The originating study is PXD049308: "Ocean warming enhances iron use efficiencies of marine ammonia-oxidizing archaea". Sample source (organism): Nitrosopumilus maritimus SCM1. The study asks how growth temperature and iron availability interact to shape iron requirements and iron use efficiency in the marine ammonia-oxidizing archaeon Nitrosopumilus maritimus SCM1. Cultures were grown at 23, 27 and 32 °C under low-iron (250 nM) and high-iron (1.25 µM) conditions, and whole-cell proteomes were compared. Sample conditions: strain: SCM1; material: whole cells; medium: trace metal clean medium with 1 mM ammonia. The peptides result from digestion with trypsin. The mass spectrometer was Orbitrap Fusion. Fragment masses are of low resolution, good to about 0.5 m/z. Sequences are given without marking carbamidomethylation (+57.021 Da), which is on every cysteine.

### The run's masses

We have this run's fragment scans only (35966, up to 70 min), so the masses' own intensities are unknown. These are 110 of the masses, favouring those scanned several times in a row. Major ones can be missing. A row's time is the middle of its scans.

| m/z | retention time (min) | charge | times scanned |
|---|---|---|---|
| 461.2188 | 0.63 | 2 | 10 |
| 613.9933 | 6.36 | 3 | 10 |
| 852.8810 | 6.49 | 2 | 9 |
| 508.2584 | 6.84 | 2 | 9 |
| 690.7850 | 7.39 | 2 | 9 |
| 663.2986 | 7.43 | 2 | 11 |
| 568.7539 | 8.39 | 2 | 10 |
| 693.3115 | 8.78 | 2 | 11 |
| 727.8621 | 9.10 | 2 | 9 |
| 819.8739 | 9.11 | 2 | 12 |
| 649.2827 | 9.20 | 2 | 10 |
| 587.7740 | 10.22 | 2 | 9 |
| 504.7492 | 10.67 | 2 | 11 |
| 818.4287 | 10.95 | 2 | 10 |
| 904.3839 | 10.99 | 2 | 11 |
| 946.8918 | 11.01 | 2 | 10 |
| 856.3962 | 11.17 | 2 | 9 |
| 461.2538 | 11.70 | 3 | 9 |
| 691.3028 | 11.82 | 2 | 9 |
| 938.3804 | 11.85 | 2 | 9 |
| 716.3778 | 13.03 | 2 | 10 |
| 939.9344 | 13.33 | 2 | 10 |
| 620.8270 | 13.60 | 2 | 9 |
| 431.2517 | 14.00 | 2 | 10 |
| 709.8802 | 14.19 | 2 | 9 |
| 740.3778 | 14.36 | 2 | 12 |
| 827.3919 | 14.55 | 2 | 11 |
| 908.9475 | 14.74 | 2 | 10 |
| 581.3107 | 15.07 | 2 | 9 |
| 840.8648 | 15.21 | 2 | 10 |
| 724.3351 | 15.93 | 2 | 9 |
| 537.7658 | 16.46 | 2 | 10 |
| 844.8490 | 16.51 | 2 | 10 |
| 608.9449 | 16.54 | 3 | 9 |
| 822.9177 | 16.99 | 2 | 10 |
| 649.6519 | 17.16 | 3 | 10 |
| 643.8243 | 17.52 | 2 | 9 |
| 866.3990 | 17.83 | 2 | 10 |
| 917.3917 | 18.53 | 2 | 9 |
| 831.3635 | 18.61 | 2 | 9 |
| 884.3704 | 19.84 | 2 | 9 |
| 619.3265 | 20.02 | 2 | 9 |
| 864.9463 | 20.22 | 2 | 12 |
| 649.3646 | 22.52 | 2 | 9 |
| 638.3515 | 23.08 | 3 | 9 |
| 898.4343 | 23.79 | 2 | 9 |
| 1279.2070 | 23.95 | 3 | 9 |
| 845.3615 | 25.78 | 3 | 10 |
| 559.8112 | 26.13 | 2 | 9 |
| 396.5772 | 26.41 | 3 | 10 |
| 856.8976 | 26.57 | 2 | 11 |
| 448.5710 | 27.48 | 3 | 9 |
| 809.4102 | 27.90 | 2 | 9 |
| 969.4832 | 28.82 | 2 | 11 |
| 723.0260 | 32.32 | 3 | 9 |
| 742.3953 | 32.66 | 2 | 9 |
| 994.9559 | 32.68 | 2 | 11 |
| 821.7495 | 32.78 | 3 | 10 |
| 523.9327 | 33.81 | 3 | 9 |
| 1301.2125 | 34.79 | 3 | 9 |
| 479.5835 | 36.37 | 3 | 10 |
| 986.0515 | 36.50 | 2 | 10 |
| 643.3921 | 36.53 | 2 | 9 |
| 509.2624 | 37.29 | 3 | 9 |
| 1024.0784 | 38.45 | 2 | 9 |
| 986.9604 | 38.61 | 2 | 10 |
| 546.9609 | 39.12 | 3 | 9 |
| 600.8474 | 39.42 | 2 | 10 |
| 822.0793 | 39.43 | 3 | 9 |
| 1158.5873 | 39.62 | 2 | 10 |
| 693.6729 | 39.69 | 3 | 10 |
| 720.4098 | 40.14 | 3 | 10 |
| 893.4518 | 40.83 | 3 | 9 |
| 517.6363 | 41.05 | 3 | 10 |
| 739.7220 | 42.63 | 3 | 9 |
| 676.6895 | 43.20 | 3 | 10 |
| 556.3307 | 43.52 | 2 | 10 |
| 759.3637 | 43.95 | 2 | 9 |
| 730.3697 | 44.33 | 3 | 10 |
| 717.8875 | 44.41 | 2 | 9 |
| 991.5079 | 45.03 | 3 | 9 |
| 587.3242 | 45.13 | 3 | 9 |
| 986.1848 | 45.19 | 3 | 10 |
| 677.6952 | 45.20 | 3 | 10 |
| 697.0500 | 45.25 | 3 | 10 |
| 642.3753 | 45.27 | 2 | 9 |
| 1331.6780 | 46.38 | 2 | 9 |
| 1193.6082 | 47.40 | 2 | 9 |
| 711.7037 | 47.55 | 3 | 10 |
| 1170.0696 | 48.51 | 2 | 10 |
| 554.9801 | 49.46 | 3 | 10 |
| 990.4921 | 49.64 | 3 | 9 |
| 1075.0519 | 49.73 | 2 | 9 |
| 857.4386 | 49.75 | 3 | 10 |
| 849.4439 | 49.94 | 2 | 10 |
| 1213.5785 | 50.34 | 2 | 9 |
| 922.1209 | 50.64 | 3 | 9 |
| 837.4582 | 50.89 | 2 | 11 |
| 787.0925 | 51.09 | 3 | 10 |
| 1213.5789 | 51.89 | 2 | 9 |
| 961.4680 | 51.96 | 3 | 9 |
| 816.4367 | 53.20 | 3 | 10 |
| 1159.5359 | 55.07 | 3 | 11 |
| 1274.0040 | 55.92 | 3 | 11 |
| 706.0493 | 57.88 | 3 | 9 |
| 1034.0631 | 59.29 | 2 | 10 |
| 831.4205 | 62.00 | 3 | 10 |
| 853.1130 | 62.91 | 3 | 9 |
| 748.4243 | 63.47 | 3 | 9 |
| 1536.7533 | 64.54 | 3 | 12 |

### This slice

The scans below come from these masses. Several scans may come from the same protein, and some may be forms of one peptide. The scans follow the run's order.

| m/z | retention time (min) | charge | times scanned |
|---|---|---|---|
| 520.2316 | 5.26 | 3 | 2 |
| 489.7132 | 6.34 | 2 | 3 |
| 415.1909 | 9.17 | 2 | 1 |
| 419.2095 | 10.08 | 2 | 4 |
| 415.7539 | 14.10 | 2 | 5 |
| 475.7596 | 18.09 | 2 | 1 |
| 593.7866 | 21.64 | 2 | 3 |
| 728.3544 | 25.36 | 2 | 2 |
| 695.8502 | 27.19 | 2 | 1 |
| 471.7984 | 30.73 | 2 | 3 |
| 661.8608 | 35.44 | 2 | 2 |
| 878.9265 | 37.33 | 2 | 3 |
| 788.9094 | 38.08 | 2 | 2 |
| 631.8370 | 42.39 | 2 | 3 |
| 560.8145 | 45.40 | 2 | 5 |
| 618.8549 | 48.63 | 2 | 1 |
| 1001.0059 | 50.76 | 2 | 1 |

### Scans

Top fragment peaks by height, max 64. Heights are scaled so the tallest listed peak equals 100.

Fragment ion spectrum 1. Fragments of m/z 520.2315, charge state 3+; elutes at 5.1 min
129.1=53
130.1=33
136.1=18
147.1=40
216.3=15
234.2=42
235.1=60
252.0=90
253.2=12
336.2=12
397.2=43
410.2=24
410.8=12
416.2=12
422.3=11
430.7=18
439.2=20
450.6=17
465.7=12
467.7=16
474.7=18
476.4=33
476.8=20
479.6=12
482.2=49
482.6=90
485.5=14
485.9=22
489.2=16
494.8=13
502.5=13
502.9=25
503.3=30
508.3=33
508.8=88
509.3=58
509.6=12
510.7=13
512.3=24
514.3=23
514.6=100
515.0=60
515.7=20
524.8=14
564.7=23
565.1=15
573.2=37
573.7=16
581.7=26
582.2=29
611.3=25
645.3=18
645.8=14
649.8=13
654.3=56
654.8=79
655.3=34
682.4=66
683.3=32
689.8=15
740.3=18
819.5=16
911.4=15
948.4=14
Peak labels: 147.1 (y1), 234.2 (y2), 397.2 (y3), 512.3 (y4), 682.4 (y6), 819.5 (y7), 410.2 (y7 2+), 948.4 (y8), 474.7 (y8 2+), 654.3 (y11 2+), 482.6 (y12 3+), 252.0 (b2), 482.2 (b4), 611.3 (b5), 740.3 (b6), 439.2 (b7 2+), 467.7 (b8 2+), 581.7 (b10 2+), 129.1 (y1-H2O), 336.2 (b3-NH3), 514.6 (prec-H2O 3+), 136.1 (immonium Y), 683.3 (y6 isotope)
Top hit: NHTEEEHGIDYSK (almost certain, 99%)

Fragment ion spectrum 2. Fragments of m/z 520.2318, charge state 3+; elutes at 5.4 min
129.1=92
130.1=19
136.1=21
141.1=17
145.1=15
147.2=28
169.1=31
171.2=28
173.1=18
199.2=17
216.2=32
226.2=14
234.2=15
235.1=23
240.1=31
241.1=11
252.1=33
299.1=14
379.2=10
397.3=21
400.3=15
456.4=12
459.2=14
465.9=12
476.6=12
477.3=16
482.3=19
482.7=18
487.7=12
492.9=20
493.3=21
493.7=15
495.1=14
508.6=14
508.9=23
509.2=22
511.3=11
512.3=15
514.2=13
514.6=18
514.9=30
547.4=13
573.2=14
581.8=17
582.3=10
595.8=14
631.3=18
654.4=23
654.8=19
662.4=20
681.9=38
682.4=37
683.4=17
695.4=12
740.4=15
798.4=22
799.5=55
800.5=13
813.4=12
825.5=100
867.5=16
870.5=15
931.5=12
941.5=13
Same precursor as scan 1 and at about the same time. Shared peaks include scan 1's b4, b6, b10 2+, y1, y2, y3, y4 and y6.
Peak labels: 147.2 (y1), 234.2 (y2), 397.3 (y3), 199.2 (y3 2+), 512.3 (y4), 682.4 (y6), 252.1 (b2), 482.3 (b4), 740.4 (b6), 581.8 (b10 2+), 129.1 (y1-H2O), 216.2 (y2-H2O), 379.2 (y3-H2O), 235.1 (b2-NH3), 654.4 (y11 2+ or b11-H2O 2+), 514.6 (prec-H2O 3+), 136.1 (immonium Y), 683.4 (y6 isotope)
Top hit: NHTEEEHGIDYSK (almost certain, 99%)

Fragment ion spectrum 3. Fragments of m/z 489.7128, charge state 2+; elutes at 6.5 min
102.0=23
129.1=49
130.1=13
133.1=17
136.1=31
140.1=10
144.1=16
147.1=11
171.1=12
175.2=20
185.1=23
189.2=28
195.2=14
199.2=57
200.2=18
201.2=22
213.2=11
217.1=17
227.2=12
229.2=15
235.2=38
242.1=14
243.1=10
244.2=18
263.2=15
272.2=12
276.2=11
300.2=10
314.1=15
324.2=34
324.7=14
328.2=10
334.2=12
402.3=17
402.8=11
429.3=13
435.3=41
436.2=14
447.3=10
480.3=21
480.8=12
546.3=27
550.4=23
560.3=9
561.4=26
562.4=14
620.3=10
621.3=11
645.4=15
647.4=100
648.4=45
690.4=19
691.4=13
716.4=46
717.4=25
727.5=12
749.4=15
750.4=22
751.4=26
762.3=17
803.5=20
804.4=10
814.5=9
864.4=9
Peak labels: 175.2 (y1), 272.2 (y2), 435.3 (y3), 550.4 (y4), 647.4 (y5), 324.2 (y5 2+), 762.3 (y6), 217.1 (b2), 429.3 (b4), 199.2 (b2-H2O), 314.1 (b3-H2O), 189.2 (a2), 480.8 (prec-H2O 2+), 136.1 (immonium Y), 436.2 (y3 isotope), 648.4 (y5 isotope)
Top hit: DTDPDYPR (almost certain, 99%)

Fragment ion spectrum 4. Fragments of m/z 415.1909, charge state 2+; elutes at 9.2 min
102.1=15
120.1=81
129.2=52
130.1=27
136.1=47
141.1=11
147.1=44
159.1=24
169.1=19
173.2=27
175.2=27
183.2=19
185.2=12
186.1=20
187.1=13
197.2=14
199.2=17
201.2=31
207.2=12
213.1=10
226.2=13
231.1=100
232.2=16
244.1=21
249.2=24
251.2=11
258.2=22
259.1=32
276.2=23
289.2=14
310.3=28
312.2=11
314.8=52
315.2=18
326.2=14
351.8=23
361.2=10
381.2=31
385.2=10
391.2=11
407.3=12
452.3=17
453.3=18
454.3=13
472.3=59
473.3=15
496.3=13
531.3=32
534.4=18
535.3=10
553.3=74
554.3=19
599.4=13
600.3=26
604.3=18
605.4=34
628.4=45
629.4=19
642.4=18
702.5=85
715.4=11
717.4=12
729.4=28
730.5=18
Peak labels: 147.1 (y1), 310.3 (y2), 381.2 (y3), 496.3 (y4), 553.3 (y5), 129.2 (y1-H2O), 259.1 (b2-H2O), 102.1 (a1), 249.2 (a2), 120.1 (immonium F), 136.1 (immonium Y), 554.3 (y5 isotope)
Top hit: EFGDAYK (almost certain, 99%)

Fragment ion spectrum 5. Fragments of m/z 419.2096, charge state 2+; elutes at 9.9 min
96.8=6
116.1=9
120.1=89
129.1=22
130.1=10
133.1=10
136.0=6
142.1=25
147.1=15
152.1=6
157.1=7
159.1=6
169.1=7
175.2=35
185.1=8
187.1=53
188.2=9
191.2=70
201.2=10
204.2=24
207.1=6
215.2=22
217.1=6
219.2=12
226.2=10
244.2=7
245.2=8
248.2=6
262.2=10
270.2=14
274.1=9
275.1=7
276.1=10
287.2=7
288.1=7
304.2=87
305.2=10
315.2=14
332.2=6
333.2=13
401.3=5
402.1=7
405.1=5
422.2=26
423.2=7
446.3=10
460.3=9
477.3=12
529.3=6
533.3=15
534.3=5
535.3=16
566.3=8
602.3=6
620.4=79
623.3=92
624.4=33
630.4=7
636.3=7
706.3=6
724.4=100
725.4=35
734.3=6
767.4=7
Peak labels: 175.2 (y1), 304.2 (y2), 566.3 (y4), 623.3 (y5), 724.4 (y6), 215.2 (b2), 534.3 (b5), 157.1 (y1-H2O), 287.2 (y2-NH3), 706.3 (y6-H2O), 187.1 (a2), 244.2 (a3), 120.1 (immonium F), 624.4 (y5 isotope), 725.4 (y6 isotope)
Top hit: ITGFDER (almost certain, 99%)

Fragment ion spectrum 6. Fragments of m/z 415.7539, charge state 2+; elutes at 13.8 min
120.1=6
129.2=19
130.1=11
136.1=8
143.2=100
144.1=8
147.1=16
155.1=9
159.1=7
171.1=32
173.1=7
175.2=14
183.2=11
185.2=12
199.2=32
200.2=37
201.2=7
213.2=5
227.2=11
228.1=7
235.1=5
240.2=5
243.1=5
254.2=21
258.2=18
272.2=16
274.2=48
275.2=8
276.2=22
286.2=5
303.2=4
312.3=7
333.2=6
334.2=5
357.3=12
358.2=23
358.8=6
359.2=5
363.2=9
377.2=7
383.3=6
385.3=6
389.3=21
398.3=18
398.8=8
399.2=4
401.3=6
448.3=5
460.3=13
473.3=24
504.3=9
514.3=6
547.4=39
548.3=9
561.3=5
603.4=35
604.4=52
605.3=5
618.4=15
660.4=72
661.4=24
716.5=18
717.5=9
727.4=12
Peak labels: 147.1 (y1), 448.3 (y4), 547.4 (y5), 274.2 (y5 2+), 604.4 (y6), 227.2 (b2), 383.3 (b4), 129.2 (y1-H2O), 199.2 (a2), 548.3 (y5 isotope), 605.3 (y6 isotope)
Top hit: IIGVSDVK (about even, 50%); or ILNTLEK (about even, 45%)

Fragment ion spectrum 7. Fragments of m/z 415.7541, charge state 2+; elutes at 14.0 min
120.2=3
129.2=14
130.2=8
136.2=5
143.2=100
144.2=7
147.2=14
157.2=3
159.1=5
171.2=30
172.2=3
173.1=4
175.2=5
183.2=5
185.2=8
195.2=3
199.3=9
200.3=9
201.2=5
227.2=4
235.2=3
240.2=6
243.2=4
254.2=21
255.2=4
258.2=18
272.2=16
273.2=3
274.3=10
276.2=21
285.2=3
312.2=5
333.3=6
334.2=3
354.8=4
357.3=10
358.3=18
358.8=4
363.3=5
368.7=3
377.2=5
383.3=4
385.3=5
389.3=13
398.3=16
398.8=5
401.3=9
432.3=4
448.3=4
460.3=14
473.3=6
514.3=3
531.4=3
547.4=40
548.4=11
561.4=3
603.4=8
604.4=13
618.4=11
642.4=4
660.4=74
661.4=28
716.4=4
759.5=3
Peak labels: 147.2 (y1), 276.2 (y2), 389.3 (y3), 604.4 (y5), 227.2 (b2), 129.2 (y1-H2O), 258.2 (y2-H2O), 473.3 (y4-NH3), 199.3 (a2)
Top hit: ILNTLEK (about even, 40%); or IIGVSDVK (less likely, 20%)

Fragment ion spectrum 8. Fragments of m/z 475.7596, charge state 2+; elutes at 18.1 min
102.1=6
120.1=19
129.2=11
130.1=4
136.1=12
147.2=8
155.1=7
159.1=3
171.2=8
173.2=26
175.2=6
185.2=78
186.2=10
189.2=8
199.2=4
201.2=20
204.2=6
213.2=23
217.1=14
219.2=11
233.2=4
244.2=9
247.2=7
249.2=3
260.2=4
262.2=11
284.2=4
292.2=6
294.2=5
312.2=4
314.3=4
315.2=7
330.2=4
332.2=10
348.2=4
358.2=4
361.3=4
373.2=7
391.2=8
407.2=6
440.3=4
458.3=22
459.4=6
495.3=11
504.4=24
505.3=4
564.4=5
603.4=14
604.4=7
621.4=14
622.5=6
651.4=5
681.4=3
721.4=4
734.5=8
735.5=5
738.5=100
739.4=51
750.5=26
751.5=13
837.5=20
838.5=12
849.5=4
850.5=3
Peak labels: 147.2 (y1), 204.2 (y2), 332.2 (y3), 495.3 (y4), 681.4 (y5), 738.5 (y6), 837.5 (y7), 213.2 (b2), 129.2 (y1-H2O), 314.3 (y3-H2O), 315.2 (y3-NH3), 721.4 (y6-NH3), 185.2 (a2), 136.1 (immonium Y), 159.1 (immonium W), 739.4 (y6 isotope), 838.5 (y7 isotope)
Top hit: IVGWYQGK (almost certain, 99%)

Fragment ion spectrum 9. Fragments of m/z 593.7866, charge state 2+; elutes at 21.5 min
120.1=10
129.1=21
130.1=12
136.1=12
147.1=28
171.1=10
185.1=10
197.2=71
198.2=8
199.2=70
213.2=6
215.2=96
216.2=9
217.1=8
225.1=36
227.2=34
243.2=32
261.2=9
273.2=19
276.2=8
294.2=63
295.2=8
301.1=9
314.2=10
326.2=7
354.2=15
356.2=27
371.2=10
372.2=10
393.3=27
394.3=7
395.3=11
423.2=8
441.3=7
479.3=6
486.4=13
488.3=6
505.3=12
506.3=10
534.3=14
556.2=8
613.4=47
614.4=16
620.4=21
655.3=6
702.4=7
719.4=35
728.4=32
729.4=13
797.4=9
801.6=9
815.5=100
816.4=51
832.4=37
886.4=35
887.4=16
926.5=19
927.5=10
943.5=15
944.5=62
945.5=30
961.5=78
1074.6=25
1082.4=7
Peak labels: 147.1 (y1), 294.2 (y2), 393.3 (y3), 613.4 (y5), 728.4 (y6), 815.5 (y7), 944.5 (y8), 243.2 (b2), 372.2 (b3), 129.1 (y1-H2O), 276.2 (y2-H2O), 797.4 (y7-H2O), 926.5 (y8-H2O), 225.1 (b2-H2O), 354.2 (b3-H2O), 441.3 (b4-H2O), 215.2 (a2), 556.2 (b5-H2O or y4), 120.1 (immonium F), 136.1 (immonium Y), 394.3 (y3 isotope), 614.4 (y5 isotope), 729.4 (y6 isotope), 816.4 (y7 isotope), 945.5 (y8 isotope)
Top hit: ELESDGYVFK (almost certain, 99%)

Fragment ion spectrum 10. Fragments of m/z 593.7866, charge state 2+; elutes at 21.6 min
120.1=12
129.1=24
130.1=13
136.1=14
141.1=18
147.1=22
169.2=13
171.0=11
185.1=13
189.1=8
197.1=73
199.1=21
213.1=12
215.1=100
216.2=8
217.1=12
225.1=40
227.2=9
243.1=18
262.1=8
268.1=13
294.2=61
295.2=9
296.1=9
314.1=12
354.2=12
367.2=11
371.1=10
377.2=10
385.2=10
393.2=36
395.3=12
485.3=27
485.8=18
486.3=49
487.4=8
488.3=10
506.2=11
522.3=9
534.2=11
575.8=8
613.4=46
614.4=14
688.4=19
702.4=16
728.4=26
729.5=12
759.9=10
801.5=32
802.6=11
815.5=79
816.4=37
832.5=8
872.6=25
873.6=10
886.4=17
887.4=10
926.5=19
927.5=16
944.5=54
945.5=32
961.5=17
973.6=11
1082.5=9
Same precursor as scan 9 and at about the same time. Recurring here: scan 9's b2, y1, y2, y3, y5, y6, y7 and y8.
Peak labels: 147.1 (y1), 294.2 (y2), 393.2 (y3), 613.4 (y5), 728.4 (y6), 815.5 (y7), 944.5 (y8), 243.1 (b2), 129.1 (y1-H2O), 926.5 (y8-H2O), 225.1 (b2-H2O), 354.2 (b3-H2O), 215.1 (a2), 120.1 (immonium F), 136.1 (immonium Y), 614.4 (y5 isotope), 729.5 (y6 isotope), 816.4 (y7 isotope), 945.5 (y8 isotope)
Top hit: ELESDGYVFK (almost certain, 99%)

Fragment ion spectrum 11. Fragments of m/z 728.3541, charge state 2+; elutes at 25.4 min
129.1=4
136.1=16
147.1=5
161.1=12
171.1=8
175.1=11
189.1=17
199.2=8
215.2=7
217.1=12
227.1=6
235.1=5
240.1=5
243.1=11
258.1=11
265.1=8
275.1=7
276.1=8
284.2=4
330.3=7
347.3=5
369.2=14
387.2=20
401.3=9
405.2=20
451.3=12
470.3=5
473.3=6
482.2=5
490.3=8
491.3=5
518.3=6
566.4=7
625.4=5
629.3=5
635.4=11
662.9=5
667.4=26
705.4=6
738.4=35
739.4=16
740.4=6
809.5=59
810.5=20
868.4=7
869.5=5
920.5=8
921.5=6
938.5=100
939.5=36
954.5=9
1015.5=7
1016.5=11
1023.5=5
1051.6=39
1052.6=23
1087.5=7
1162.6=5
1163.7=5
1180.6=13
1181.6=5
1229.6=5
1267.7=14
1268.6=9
Peak labels: 175.1 (y1), 451.3 (y3), 566.4 (y4), 667.4 (y5), 738.4 (y6), 809.5 (y7), 938.5 (y8), 1051.6 (y9), 1180.6 (y10), 1267.7 (y11), 189.1 (b2), 276.1 (b3), 405.2 (b4), 518.3 (b5), 920.5 (y8-H2O), 1162.6 (y10-H2O), 171.1 (b2-H2O), 258.1 (b3-H2O), 387.2 (b4-H2O), 629.3 (b6-H2O), 161.1 (a2), 490.3 (a5), 136.1 (immonium Y), 739.4 (y6 isotope), 810.5 (y7 isotope), 939.5 (y8 isotope), 1052.6 (y9 isotope), 1181.6 (y10 isotope), 1268.6 (y11 isotope)
Top hit: TSSEIEAATDYIR (almost certain, 99%)

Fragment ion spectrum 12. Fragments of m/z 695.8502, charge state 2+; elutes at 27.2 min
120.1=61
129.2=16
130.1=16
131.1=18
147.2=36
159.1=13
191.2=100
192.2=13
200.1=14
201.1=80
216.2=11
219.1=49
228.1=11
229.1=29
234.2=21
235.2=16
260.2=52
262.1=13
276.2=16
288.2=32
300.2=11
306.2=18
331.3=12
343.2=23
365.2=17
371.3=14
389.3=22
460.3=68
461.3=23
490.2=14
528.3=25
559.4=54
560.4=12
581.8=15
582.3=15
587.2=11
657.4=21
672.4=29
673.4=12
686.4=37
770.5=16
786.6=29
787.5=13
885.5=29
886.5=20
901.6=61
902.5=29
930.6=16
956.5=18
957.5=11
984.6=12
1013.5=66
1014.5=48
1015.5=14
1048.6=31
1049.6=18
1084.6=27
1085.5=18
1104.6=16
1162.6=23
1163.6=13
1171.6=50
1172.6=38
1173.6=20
Peak labels: 147.2 (y1), 930.6 (y8), 219.1 (b2), 129.2 (y1-H2O), 130.1 (y1-NH3), 200.1 (y2-H2O), 201.1 (b2-H2O), 191.2 (a2), 461.3 (y4 or b4), 686.4 (prec-H2O 2+)
Top hit: MSIEEQVIENAK (almost certain, 99%)

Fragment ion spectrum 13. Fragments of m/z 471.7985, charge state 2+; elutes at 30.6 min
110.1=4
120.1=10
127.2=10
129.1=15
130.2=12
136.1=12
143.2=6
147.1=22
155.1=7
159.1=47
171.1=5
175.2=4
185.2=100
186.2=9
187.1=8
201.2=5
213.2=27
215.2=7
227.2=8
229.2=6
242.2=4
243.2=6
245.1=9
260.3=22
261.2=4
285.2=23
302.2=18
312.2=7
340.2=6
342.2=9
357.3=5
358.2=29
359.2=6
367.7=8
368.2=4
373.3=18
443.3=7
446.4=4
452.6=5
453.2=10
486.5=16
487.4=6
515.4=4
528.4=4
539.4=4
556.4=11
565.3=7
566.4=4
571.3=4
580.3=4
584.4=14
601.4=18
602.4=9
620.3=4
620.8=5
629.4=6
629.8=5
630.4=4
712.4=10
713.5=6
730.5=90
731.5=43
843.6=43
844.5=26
Peak labels: 147.1 (y1), 260.3 (y2), 373.3 (y3), 486.5 (y4), 601.4 (y5), 730.5 (y6), 843.6 (y7), 213.2 (b2), 342.2 (b3), 129.1 (y1-H2O), 242.2 (y2-H2O), 243.2 (y2-NH3), 584.4 (y5-NH3), 712.4 (y6-H2O), 185.2 (a2), 487.4 (y4 isotope), 602.4 (y5 isotope), 731.5 (y6 isotope), 844.5 (y7 isotope)
Top hit: VLEDILLK (almost certain, 99%)

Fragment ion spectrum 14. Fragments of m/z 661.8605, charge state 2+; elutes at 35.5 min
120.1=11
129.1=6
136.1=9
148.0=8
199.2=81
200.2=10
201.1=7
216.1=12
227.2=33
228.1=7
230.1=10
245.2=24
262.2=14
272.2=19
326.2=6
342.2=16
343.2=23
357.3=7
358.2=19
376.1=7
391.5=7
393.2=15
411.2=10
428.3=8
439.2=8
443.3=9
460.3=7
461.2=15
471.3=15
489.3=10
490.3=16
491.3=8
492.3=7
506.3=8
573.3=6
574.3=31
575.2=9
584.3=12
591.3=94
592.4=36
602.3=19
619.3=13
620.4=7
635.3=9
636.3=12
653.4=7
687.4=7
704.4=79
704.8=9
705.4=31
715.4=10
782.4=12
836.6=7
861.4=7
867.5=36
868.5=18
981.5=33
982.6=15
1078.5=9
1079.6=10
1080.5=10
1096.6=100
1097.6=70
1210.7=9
Peak labels: 272.2 (y2), 343.2 (y3), 490.3 (y4), 591.3 (y5), 704.4 (y6), 867.5 (y7), 981.5 (y8), 1096.6 (y9), 227.2 (b2), 342.2 (b3), 619.3 (b5), 326.2 (y3-NH3), 573.3 (y5-H2O), 687.4 (y6-NH3), 1078.5 (y9-H2O), 1079.6 (y9-NH3), 439.2 (b4-NH3), 602.3 (b5-NH3), 715.4 (b6-NH3), 199.2 (a2), 428.3 (a4), 120.1 (immonium F), 136.1 (immonium Y), 592.4 (y5 isotope), 620.4 (b5 isotope), 868.5 (y7 isotope), 982.6 (y8 isotope), 1097.6 (y9 isotope)
Top hit: LLDNYITFAPR (almost certain, 99%)

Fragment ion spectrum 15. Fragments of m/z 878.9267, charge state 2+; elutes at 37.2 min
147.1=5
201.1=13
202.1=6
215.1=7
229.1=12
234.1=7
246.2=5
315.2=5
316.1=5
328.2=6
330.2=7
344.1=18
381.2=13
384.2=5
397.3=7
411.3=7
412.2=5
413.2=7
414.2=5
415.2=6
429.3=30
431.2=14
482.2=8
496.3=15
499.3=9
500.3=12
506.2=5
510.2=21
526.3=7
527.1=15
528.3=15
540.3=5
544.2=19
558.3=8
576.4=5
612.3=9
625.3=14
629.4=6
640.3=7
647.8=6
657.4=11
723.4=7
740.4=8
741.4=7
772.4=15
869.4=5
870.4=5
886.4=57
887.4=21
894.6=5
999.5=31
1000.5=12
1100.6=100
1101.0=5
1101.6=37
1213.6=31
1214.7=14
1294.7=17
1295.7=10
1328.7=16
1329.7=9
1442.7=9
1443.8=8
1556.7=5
Peak labels: 147.1 (y1), 234.1 (y2), 381.2 (y3), 496.3 (y4), 625.3 (y5), 772.4 (y6), 886.4 (y7), 999.5 (y8), 500.3 (y8 2+), 1100.6 (y9), 1213.6 (y10), 1328.7 (y11), 1442.7 (y12), 1556.7 (y13), 201.1 (b2), 315.2 (b3), 429.3 (b4), 544.2 (b5), 657.4 (b6), 869.4 (y7-NH3), 411.3 (b4-H2O), 526.3 (b5-H2O), 527.1 (b5-NH3), 640.3 (b6-NH3), 740.4 (b7-H2O), 629.4 (a6), 887.4 (y7 isotope), 1000.5 (y8 isotope), 1214.7 (y10 isotope), 1329.7 (y11 isotope), 1443.8 (y12 isotope)
Top hit: LSNNDITINFEDFSK (almost certain, 99%)

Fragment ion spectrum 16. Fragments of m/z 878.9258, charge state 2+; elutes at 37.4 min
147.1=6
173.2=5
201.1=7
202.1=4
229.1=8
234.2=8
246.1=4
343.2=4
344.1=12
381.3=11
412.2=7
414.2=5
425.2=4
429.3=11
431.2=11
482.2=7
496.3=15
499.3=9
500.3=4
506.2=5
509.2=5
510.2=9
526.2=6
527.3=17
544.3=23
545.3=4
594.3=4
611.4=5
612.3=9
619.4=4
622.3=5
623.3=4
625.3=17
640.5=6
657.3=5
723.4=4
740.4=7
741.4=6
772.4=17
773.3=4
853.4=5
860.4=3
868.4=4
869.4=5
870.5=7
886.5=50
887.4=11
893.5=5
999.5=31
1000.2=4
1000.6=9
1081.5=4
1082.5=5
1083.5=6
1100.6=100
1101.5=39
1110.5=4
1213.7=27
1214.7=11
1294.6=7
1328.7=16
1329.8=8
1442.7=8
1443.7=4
The same precursor as scan 15 and at about the same time. Shared peaks include scan 15's y5, y6, y7, y8, y9, y10, y11 and y12.
Peak labels: 147.1 (y1), 234.2 (y2), 381.3 (y3), 496.3 (y4), 625.3 (y5), 772.4 (y6), 886.5 (y7), 999.5 (y8), 1100.6 (y9), 1213.7 (y10), 1328.7 (y11), 1442.7 (y12), 201.1 (b2), 429.3 (b4), 544.3 (b5), 657.3 (b6), 868.4 (y7-H2O), 869.4 (y7-NH3), 1082.5 (y9-H2O), 1083.5 (y9-NH3), 412.2 (b4-NH3), 526.2 (b5-H2O), 527.3 (b5-NH3), 640.5 (b6-NH3), 740.4 (b7-H2O), 853.4 (b8-H2O), 173.2 (a2), 545.3 (b5 isotope), 773.3 (y6 isotope), 887.4 (y7 isotope), 1101.5 (y9 isotope), 1214.7 (y10 isotope), 1329.8 (y11 isotope), 1443.7 (y12 isotope)
Top hit: LSNNDITINFEDFSK (almost certain, 99%)

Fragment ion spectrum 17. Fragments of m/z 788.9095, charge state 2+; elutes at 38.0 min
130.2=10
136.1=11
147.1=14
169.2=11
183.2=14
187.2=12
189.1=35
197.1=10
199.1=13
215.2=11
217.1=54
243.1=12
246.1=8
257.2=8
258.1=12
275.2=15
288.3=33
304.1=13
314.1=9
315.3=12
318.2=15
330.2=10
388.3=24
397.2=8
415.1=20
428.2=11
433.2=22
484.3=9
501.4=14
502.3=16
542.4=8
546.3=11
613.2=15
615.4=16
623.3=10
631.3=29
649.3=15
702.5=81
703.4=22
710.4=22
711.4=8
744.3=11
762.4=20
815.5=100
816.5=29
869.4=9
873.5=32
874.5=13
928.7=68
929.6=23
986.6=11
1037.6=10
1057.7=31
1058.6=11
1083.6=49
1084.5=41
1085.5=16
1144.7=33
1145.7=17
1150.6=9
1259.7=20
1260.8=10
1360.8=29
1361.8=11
Peak labels: 147.1 (y1), 275.2 (y2), 388.3 (y3), 501.4 (y4), 615.4 (y5), 702.5 (y6), 815.5 (y7), 928.7 (y8), 1057.7 (y9), 1144.7 (y10), 1259.7 (y11), 1360.8 (y12), 217.1 (b2), 318.2 (b3), 433.2 (b4), 649.3 (b6), 762.4 (b7), 130.2 (y1-NH3), 257.2 (y2-H2O), 484.3 (y4-NH3), 199.1 (b2-H2O), 415.1 (b4-H2O), 502.3 (b5-H2O), 631.3 (b6-H2O), 744.3 (b7-H2O), 189.1 (a2), 703.4 (y6 isotope), 816.5 (y7 isotope), 929.6 (y8 isotope), 1058.6 (y9 isotope), 1145.7 (y10 isotope), 1260.8 (y11 isotope), 1361.8 (y12 isotope)
Top hit: SETDSEIISNLLQK (almost certain, 99%)

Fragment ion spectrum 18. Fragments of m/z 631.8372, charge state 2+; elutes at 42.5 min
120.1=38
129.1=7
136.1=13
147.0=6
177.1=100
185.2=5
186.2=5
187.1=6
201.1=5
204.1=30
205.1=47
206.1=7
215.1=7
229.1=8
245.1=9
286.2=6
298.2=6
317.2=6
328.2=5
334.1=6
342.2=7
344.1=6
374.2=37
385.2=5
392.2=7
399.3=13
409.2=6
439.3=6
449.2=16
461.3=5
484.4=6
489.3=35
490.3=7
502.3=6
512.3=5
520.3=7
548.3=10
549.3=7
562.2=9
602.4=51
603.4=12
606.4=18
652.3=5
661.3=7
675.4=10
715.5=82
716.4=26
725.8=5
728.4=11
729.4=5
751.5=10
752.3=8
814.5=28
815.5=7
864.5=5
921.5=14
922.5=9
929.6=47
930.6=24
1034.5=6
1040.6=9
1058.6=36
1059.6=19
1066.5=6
Peak labels: 147.0 (y1), 204.1 (y2), 317.2 (y3), 374.2 (y4), 489.3 (y5), 602.4 (y6), 715.5 (y7), 814.5 (y8), 929.6 (y9), 1058.6 (y10), 205.1 (b2), 334.1 (b3), 449.2 (b4), 548.3 (b5), 661.3 (b6), 129.1 (y1-H2O), 186.2 (y2-H2O), 1040.6 (y10-H2O), 177.1 (a2), 520.3 (a5), 120.1 (immonium F), 490.3 (y5 isotope), 716.4 (y7 isotope), 815.5 (y8 isotope), 930.6 (y9 isotope)
Top hit: GFEDVLLDGIGK (almost certain, 99%)

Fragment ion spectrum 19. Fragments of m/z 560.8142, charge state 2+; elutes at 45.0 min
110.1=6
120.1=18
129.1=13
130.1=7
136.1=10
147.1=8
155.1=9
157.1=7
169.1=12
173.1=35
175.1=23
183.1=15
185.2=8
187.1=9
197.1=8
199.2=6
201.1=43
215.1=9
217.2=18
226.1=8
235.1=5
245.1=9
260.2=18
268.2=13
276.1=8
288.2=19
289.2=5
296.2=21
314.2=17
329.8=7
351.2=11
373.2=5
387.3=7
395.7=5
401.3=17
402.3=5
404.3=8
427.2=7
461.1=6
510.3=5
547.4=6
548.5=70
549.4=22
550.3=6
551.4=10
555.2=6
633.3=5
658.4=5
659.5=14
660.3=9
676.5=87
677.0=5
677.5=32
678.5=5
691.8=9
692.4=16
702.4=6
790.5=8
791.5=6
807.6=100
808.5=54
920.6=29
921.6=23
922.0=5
Peak labels: 175.1 (y1), 288.2 (y2), 401.3 (y3), 548.5 (y4), 676.5 (y5), 807.6 (y6), 404.3 (y6 2+), 920.6 (y7), 201.1 (b2), 314.2 (b3), 157.1 (y1-H2O), 790.5 (y6-NH3), 183.1 (b2-H2O), 296.2 (b3-H2O), 427.2 (b4-H2O), 555.2 (b5-H2O), 702.4 (b6-H2O), 173.1 (a2), 692.4 (a6), 120.1 (immonium F), 402.3 (y3 isotope), 549.4 (y4 isotope), 808.5 (y6 isotope)
Top hit: EAIMQFLLR (almost certain, 99%)

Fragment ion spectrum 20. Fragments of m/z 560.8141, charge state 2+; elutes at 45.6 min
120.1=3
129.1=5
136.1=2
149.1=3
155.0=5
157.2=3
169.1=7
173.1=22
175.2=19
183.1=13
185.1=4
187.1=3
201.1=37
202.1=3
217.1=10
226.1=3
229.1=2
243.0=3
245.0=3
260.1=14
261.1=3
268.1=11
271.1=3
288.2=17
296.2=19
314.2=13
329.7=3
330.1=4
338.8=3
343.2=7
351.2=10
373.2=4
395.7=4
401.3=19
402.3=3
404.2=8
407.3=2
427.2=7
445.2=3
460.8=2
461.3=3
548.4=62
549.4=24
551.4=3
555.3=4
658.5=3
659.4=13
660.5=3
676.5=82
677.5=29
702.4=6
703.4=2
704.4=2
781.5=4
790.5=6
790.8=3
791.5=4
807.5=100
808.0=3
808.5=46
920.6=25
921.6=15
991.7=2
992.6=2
Same precursor as scan 19. Shared peaks include that scan's y1, y2, y3, y4, y5, y6, y6 2+ and y7.
Peak labels: 175.2 (y1), 288.2 (y2), 401.3 (y3), 548.4 (y4), 676.5 (y5), 338.8 (y5 2+), 807.5 (y6), 404.2 (y6 2+), 920.6 (y7), 460.8 (y7 2+), 991.7 (y8), 201.1 (b2), 314.2 (b3), 445.2 (b4), 157.2 (y1-H2O), 271.1 (y2-NH3), 658.5 (y5-H2O), 659.4 (y5-NH3), 790.5 (y6-NH3), 183.1 (b2-H2O), 296.2 (b3-H2O), 427.2 (b4-H2O), 555.3 (b5-H2O), 702.4 (b6-H2O), 173.1 (a2), 120.1 (immonium F), 402.3 (y3 isotope), 549.4 (y4 isotope), 660.5 (y5-NH3 isotope), 677.5 (y5 isotope), 921.6 (y7 isotope)
Top hit: EAIMQFLLR (almost certain, 99%)

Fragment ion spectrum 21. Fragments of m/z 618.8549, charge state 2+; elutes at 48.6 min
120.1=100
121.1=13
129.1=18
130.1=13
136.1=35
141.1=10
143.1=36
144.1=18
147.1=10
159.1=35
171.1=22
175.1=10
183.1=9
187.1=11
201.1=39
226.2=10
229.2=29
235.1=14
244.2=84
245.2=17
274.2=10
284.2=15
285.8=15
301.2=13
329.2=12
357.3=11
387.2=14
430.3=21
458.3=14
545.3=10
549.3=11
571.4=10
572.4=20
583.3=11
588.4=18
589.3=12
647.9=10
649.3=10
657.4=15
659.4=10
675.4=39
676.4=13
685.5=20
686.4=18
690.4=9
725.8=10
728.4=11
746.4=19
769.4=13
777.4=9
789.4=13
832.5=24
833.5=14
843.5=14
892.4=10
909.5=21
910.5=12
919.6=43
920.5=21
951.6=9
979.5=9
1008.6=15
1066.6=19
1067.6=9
Peak labels: 147.1 (y1), 244.2 (y2), 357.3 (y3), 458.3 (y4), 572.4 (y5), 685.5 (y6), 832.5 (y7), 919.6 (y8), 1066.6 (y9), 171.1 (b2), 129.1 (y1-H2O), 226.2 (y2-H2O), 387.2 (b4-H2O), 143.1 (a2), 120.1 (immonium F), 833.5 (y7 isotope), 920.5 (y8 isotope), 1067.6 (y9 isotope)
Top hit: GLFSFINTIPK (almost certain, 99%)

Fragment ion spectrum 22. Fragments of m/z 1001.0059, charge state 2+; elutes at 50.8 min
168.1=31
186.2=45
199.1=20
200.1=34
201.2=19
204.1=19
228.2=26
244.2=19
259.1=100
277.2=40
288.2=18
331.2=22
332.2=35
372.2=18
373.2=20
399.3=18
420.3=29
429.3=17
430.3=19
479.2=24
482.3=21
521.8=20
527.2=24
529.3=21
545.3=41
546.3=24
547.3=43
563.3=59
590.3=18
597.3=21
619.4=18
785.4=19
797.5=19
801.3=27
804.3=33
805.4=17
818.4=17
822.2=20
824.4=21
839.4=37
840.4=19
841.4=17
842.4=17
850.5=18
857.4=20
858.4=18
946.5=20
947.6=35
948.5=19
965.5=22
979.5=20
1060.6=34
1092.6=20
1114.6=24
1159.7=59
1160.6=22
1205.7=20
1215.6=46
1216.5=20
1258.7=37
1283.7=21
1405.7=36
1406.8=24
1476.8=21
Peak labels: 288.2 (y2), 818.4 (y7), 947.6 (y8), 1060.6 (y9), 1159.7 (y10), 1258.7 (y11), 1405.7 (y12), 1476.8 (y13), 842.4 (b7), 824.4 (b7-H2O), 948.5 (y8 isotope), 1160.6 (y10 isotope), 1406.8 (y12 isotope)
Top hit: YTPYAFVVLEVDNSDLR (almost certain, 99%)

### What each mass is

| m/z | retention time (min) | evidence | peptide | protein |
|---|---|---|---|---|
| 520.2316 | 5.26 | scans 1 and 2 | NHTEEEHGIDYSK | DUF1059 domain-containing protein (A9A334) |
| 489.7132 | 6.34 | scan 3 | DTDPDYPR | Glutamine--fructose-6-phosphate aminotransferase [isomerizing] (A9A435) |
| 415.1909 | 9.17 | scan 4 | EFGDAYK | Glutamine--fructose-6-phosphate aminotransferase [isomerizing] (A9A435) |
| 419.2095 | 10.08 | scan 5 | ITGFDER | DUF35 domain-containing protein (A9A648) |
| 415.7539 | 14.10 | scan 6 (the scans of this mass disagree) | IIGVSDVK (uncertain) | Glutamine--fructose-6-phosphate aminotransferase [isomerizing] (A9A435), if the peptide is right |
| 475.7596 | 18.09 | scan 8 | IVGWYQGK | Carbamoyltransferase (A9A1Q6) |
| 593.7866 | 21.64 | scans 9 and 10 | ELESDGYVFK | Glutamine--fructose-6-phosphate aminotransferase [isomerizing] (A9A435) |
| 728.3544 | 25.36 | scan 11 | TSSEIEAATDYIR | Glutamine--fructose-6-phosphate aminotransferase [isomerizing] (A9A435) |
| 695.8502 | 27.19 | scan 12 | MSIEEQVIENAK | DUF35 domain-containing protein (A9A648) |
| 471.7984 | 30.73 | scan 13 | VLEDILLK | Carbamoyltransferase (A9A1Q6) |
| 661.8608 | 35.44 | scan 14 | LLDNYITFAPR | Carbamoyltransferase (A9A1Q6) |
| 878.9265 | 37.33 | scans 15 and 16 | LSNNDITINFEDFSK | Glutamine--fructose-6-phosphate aminotransferase [isomerizing] (A9A435) |
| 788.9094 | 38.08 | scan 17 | SETDSEIISNLLQK | Glutamine--fructose-6-phosphate aminotransferase [isomerizing] (A9A435) |
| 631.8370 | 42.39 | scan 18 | GFEDVLLDGIGK | DUF35 domain-containing protein (A9A648) |
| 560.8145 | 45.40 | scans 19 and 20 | EAIMQFLLR | DUF1059 domain-containing protein (A9A334) |
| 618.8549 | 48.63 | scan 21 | GLFSFINTIPK | Carbamoyltransferase (A9A1Q6) |
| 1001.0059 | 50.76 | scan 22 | YTPYAFVVLEVDNSDLR | DUF35 domain-containing protein (A9A648) |

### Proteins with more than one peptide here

- Scans 1, 2, 19 and 20: 2 peptides of DUF1059 domain-containing protein (Nmar_0266, A9A334). These scans cover residues 30-51 of its 55 residues.
- Scans 3, 4, 9, 10, 11, 15, 16 and 17: 6 peptides of Glutamine--fructose-6-phosphate aminotransferase [isomerizing] (Nmar_0323, A9A435). These scans cover residues 112-135, 239-245, 270-282, 410-424 and 570-577 of its 586 residues. Scan 6 may belong here too.
- Scans 5, 12, 18 and 22: 4 peptides of DUF35 domain-containing protein (Nmar_1630, A9A648). These scans cover residues 8-19, 49-60, 77-93 and 115-121 of its 128 residues.
- Scans 8, 13, 14 and 21: 4 peptides of Carbamoyltransferase (Nmar_0127, A9A1Q6). These scans cover residues 76-97, 277-284 and 408-415 of its 567 residues.